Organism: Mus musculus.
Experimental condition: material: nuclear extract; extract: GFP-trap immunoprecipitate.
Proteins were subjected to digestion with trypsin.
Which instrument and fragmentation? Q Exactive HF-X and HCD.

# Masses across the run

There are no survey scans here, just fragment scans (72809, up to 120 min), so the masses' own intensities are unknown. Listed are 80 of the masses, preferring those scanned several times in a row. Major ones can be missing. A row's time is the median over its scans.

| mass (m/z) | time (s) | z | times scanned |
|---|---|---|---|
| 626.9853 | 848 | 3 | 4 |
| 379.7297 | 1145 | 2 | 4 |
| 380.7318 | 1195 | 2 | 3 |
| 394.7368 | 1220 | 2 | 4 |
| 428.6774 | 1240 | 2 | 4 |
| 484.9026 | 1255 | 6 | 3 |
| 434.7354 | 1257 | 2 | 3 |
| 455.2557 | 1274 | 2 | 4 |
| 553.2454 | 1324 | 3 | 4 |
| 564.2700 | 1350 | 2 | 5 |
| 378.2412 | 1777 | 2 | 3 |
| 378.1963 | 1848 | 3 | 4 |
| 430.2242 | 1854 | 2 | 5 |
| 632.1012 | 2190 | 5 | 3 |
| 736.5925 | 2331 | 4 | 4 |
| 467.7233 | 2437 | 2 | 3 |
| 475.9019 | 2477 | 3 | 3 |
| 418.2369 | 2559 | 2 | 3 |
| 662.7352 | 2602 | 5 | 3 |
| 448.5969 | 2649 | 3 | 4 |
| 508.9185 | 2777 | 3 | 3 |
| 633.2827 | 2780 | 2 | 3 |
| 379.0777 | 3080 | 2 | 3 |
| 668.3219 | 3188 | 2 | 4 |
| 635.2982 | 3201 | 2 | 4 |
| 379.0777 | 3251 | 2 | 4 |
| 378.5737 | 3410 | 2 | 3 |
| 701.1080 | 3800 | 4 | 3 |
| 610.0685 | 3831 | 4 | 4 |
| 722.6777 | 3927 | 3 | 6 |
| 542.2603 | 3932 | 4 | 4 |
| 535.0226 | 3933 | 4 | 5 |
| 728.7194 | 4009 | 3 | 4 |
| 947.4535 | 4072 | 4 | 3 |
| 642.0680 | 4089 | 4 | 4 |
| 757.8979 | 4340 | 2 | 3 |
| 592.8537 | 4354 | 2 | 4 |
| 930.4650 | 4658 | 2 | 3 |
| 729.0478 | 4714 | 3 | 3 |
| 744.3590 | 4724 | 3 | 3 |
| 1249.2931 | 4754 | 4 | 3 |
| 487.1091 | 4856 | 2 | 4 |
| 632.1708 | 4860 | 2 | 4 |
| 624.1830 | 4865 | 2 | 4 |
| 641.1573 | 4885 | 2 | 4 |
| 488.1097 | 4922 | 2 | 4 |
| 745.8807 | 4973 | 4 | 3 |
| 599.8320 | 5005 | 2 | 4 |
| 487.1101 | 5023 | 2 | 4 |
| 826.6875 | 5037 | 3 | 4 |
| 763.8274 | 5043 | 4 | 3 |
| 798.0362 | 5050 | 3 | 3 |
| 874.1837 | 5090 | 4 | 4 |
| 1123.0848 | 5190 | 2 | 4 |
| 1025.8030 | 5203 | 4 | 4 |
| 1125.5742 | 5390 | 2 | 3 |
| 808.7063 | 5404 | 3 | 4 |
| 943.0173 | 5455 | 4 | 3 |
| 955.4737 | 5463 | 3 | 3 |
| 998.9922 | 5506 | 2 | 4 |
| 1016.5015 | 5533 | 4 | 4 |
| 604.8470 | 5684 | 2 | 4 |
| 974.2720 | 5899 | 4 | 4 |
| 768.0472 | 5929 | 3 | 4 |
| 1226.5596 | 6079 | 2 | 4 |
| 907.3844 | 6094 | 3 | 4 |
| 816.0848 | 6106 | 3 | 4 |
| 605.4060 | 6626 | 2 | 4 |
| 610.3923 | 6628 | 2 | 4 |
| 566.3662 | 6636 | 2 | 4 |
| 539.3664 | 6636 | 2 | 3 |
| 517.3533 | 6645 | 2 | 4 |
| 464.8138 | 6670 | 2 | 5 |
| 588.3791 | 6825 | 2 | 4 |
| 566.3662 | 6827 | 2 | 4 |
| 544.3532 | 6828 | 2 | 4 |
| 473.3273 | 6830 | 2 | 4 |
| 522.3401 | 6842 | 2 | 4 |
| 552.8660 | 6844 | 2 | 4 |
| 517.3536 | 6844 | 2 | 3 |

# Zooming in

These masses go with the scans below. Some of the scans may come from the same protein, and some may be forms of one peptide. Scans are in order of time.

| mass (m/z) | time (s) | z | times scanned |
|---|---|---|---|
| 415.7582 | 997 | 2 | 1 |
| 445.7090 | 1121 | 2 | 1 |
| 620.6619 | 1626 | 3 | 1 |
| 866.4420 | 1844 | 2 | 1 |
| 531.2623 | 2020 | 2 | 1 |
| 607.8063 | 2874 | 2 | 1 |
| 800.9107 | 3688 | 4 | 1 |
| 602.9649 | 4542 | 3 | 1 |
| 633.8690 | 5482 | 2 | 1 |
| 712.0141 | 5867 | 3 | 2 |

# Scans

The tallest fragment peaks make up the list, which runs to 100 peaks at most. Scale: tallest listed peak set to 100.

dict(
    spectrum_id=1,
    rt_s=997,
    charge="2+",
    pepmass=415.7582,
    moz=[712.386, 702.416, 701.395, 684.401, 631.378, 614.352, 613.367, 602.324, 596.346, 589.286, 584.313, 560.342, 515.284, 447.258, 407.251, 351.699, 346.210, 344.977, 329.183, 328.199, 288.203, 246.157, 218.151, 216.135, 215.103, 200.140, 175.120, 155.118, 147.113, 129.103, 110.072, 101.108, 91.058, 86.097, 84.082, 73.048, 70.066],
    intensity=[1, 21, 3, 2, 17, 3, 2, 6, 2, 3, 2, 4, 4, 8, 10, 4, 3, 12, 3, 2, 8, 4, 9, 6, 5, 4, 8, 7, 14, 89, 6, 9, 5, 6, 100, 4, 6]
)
Potential peptides: {"KAALTQAK": 0.99}
Fragment matches:
  147.113 y1
  218.151 y2
  346.210 y3
  447.258 y4
  560.342 y5
  631.378 y6
  702.416 y7
  200.140 b2
  613.367 b6
  684.401 b7
  129.103 y1-H2O
  328.199 y3-H2O
  329.183 y3-NH3
  614.352 y6-NH3
  596.346 b6-NH3
  101.108 a1
  407.251 precursor-NH3 2+
  84.082 immonium K-NH3
  86.097 immonium L/I

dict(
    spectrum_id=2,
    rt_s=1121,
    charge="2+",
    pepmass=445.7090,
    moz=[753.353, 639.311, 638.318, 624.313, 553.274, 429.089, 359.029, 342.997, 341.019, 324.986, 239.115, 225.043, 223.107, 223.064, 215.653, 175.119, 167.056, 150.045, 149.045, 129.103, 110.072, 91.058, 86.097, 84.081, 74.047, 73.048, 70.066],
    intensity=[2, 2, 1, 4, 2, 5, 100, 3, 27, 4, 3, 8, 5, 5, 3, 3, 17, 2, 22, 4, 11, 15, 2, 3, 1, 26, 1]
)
Potential peptides: {"HEASGFSR": 0.90}
Fragment matches:
  175.119 y1
  553.274 y5
  624.313 y6
  753.353 y7
  239.115 a2
  110.072 immonium H

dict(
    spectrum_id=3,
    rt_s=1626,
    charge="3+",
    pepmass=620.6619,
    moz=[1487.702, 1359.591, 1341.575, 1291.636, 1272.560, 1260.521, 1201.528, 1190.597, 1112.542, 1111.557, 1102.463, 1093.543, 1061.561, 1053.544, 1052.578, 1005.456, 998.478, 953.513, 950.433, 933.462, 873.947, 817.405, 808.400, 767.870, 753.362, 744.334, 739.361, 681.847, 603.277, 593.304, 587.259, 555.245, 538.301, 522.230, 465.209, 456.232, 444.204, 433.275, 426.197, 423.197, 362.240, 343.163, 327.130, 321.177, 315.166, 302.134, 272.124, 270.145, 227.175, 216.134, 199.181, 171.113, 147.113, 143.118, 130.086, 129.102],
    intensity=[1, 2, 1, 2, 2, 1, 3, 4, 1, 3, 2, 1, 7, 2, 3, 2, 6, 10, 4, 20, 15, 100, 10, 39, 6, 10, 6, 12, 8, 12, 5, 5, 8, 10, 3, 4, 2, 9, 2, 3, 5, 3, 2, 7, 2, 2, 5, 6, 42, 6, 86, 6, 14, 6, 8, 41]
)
Potential peptides: {"IIVGDATEKGEAQDASKK": 0.99}
Fragment matches:
  147.113 y1
  362.240 y3
  433.275 y4
  933.462 y9
  1061.561 y10
  1190.597 y11
  681.847 y13 2+
  739.361 y14 2+
  767.870 y15 2+
  817.405 y16 2+
  873.947 y17 2+
  227.175 b2
  129.102 y1-H2O
  130.086 y1-NH3
  808.400 y16-H2O 2+
  199.181 a2
  216.134 int(SK)
  272.124 int(VGD)
  302.134 int(ATE)
  315.166 int(EKG)
  343.163 int(VGDA)

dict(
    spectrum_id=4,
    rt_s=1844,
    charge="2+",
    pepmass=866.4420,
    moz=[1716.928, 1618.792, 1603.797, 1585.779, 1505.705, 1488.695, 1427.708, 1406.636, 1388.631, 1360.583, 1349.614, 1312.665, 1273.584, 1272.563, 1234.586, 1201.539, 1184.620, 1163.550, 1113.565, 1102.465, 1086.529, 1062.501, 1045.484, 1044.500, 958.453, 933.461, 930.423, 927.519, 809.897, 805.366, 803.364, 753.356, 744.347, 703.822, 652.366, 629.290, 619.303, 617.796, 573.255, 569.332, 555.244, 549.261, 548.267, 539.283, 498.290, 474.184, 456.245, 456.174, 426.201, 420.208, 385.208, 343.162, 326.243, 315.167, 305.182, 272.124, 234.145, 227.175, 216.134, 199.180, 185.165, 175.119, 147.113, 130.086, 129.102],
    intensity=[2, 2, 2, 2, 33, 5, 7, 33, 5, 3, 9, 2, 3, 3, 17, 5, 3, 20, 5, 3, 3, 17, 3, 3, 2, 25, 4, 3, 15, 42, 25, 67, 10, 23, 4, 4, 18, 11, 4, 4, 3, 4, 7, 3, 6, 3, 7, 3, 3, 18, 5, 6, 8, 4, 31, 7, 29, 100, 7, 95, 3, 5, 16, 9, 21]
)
Compared with scan 3, this peptide measures about 128.09 Da lighter. The peaks in common include scan 3's b2 and y1. Shifted by that mass: that scan's y3 to 234.145 (y2 here), y4 to 305.182 (y3 here), y9 to 805.366 (y8 here), y10 to 933.461 (y9 here), y11 to 1062.501 (y10 here).
Potential peptides: {"IIVGDATEKGEAQDASK": 0.99}
Fragment matches:
  147.113 y1
  234.145 y2
  305.182 y3
  420.208 y4
  548.267 y5
  619.303 y6
  805.366 y8
  933.461 y9
  1062.501 y10
  1163.550 y11
  1234.586 y12
  617.796 y12 2+
  1349.614 y13
  1406.636 y14
  703.822 y14 2+
  1505.705 y15
  753.356 y15 2+
  1618.792 y16
  809.897 y16 2+
  227.175 b2
  326.243 b3
  498.290 b5
  569.332 b6
  927.519 b9
  1184.620 b12
  1312.665 b13
  1427.708 b14
  1585.779 b16
  129.102 y1-H2O
  130.086 y1-NH3
  216.134 y2-H2O
  1044.500 y10-H2O
  1045.484 y10-NH3
  1388.631 y14-H2O
  744.347 y15-H2O 2+
  652.366 b7-H2O
  199.180 a2
  272.124 int(VGD)
  315.167 int(EKG)
  343.162 int(VGDA)
  385.208 int(IVGD)

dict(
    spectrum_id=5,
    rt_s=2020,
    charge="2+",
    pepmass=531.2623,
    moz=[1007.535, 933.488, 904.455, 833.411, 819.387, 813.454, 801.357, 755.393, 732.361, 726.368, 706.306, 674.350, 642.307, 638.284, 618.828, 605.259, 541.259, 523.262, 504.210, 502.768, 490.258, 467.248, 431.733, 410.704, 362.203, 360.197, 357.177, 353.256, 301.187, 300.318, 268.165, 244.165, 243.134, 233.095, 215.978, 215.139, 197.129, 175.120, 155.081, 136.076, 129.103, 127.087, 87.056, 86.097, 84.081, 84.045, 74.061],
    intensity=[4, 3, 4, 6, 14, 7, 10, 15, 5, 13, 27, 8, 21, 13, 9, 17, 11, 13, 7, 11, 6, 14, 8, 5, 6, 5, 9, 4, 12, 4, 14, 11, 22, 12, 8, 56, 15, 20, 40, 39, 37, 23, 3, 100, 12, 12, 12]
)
Potential peptides: {"ELLTTM[+15.9949]GDR[+10.0083]": 0.99}
Fragment matches:
  357.177 y3
  504.210 y4
  605.259 y5
  706.306 y6
  819.387 y7
  243.134 b2
  541.259 y5-CH4SO
  642.307 y6-CH4SO
  755.393 y7-CH4SO
  215.139 a2
  74.061 immonium T
  84.045 immonium E-H2O
  86.097 immonium L/I

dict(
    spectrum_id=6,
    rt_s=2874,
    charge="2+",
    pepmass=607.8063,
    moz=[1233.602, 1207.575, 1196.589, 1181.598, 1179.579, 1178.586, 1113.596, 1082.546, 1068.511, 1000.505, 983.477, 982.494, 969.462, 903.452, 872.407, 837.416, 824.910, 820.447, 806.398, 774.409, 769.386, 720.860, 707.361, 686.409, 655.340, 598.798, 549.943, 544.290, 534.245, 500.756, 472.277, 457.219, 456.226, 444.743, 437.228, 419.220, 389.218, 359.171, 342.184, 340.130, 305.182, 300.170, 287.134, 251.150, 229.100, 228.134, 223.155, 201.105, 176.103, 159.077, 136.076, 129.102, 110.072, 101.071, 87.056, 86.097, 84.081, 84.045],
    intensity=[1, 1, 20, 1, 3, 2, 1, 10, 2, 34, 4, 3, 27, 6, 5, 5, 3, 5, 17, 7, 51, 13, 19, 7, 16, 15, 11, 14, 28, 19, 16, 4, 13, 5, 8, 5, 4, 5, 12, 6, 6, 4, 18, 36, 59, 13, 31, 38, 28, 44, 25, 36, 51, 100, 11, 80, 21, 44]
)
Potential peptides: no peptide assigned
Several fragments fit a peptide of similar m/z: HLWVGNLPENVREEK/3 at m/z 607.32, with b2 251.150, b3 437.228, b6 707.361, y6 774.409, b7 820.447, y7 903.452, y8 1000.505, y9 1113.596

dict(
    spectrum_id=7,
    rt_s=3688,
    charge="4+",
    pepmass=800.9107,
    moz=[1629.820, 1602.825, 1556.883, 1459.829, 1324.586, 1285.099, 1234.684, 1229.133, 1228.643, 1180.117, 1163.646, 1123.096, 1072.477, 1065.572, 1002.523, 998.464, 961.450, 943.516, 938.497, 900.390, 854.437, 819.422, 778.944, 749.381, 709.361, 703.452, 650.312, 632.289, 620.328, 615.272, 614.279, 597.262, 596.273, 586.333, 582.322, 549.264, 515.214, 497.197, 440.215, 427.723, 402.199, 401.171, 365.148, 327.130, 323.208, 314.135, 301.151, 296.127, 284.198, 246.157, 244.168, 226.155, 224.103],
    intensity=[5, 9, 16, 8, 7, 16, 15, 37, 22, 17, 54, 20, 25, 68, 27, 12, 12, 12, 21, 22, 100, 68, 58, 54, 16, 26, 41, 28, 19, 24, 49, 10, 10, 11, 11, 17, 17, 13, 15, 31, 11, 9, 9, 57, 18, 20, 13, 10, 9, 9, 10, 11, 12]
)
Potential peptides: {"ETTSNVLPNDPFNTNPPKAPLVPHSGSIEK": 0.90}
Fragment matches:
  620.328 y6
  854.437 y8
  427.723 y8 2+
  1163.646 y11
  582.322 y11 2+
  1234.684 y12
  1459.829 y14
  1556.883 y15
  778.944 y15 2+
  943.516 y18 2+
  1065.572 y20 2+
  1123.096 y21 2+
  1180.117 y22 2+
  1228.643 y23 2+
  819.422 y23 3+
  632.289 b6
  314.135 b3-H2O
  401.171 b4-H2O
  515.214 b5-H2O
  614.279 b6-H2O
  226.155 int(PK)
  301.151 int(SNV)
  323.208 int(PPK)
  327.130 int(PND)
  402.199 int(TSNV)
  440.215 int(LPND)

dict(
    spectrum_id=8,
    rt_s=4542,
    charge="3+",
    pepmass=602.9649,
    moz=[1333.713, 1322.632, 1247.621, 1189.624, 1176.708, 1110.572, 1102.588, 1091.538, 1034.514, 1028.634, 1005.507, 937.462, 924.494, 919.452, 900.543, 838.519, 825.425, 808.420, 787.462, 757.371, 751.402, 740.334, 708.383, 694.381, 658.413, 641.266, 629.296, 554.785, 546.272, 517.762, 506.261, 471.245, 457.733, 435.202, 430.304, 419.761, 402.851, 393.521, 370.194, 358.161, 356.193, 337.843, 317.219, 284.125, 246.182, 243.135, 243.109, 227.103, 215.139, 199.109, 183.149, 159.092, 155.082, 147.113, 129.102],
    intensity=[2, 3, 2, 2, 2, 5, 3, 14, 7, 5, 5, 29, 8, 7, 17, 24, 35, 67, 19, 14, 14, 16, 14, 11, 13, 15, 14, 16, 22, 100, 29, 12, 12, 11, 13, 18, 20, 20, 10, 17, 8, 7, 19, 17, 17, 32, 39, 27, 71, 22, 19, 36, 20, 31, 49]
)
Potential peptides: {"LETDTHWVPVSWLHS": 0.99}
Fragment matches:
  243.109 y2
  356.193 y3
  825.425 y7
  924.494 y8
  1110.572 y9
  1247.621 y10
  243.135 b2
  215.139 a2
  159.092 immonium W

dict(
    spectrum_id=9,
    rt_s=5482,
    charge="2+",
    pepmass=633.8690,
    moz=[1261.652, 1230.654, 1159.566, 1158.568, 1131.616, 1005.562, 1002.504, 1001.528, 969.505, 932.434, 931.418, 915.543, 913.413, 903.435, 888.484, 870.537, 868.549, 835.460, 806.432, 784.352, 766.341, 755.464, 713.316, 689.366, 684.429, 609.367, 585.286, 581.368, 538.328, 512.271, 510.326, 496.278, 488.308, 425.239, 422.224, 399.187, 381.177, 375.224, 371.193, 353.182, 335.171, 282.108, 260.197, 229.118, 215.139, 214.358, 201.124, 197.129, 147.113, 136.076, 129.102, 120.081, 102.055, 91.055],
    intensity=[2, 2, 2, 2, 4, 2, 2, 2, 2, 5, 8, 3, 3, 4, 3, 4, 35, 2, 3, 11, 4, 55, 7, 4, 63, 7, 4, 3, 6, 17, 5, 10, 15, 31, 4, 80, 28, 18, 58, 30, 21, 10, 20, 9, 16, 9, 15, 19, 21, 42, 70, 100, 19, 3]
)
Potential peptides: {"[-17.0265]-QSTVLAPVIDLK": 0.99}
Fragment matches:
  147.113 y1
  260.197 y2
  375.224 y3
  488.308 y4
  684.429 y6
  755.464 y7
  868.549 y8
  399.187 b4
  512.271 b5
  129.102 y1-H2O
  282.108 b3-H2O
  381.177 b4-H2O
  371.193 a4
  425.239 int(PVID)

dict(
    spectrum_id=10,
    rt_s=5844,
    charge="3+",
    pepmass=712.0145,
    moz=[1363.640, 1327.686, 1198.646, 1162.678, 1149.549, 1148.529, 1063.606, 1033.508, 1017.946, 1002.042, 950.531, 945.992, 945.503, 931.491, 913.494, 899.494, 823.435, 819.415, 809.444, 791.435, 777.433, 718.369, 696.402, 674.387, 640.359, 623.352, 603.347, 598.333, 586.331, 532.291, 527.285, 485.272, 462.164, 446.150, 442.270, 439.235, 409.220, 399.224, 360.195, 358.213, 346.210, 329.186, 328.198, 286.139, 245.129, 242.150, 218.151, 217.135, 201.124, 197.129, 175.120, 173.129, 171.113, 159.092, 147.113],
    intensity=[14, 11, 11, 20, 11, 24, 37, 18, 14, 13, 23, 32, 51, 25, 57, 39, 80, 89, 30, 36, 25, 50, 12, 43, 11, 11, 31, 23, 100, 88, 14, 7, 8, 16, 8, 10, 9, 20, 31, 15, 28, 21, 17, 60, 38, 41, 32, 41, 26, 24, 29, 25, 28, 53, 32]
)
Potential peptides: {"GDILQIMSQDDVTWWQAK": 0.99}
Fragment matches:
  147.113 y1
  218.151 y2
  346.210 y3
  532.291 y4
  718.369 y5
  819.415 y6
  1033.508 y8
  1148.529 y9
  1363.640 y11
  286.139 b3
  399.224 b4
  527.285 b5
  640.359 b6
  201.124 y2-NH3
  328.198 y3-H2O
  329.186 y3-NH3
  623.352 b6-NH3
  446.150 int(SQDD)
  462.164 int(MSQD)
  159.092 immonium W

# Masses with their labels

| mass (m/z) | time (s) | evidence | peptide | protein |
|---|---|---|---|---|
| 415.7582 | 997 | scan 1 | KAALTQAK | Rbm17 |
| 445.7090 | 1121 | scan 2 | HEASGFSR | Rbm17 |
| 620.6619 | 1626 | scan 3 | IIVGDATEKGEAQDASKK | Rbm17 |
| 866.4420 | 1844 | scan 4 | IIVGDATEKGEAQDASK | Rbm17 |
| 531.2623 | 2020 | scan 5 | ELLTTM[+15.9949]GDR[+10.0083] | Myl12b (or a close relative) |
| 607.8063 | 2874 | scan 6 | unassigned | - |
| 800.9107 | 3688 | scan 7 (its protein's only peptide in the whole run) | ETTSNVLPNDPFNTNPPKAPLVPHSGSIEK | Znf830 (rests on one peptide) |
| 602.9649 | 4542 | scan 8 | LETDTHWVPVSWLHS | Mpp7 |
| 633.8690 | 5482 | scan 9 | [-17.0265]-QSTVLAPVIDLK | Rbm17 |
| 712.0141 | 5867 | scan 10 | GDILQIMSQDDVTWWQAK | Mpp7 |

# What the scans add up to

- Scans 1, 2, 3, 4 and 9: 5 peptides of Splicing factor 45 (Rbm17, Q8JZX4). These scans cover residues 34-41, 47-58, 142-149 and 277-294 of its 405 residues.
- Scans 8 and 10: 2 peptides of MAGUK p55 subfamily member 7 (Mpp7, Q8BVD5). These scans cover residues 259-276 and 562-576 of its 576 residues.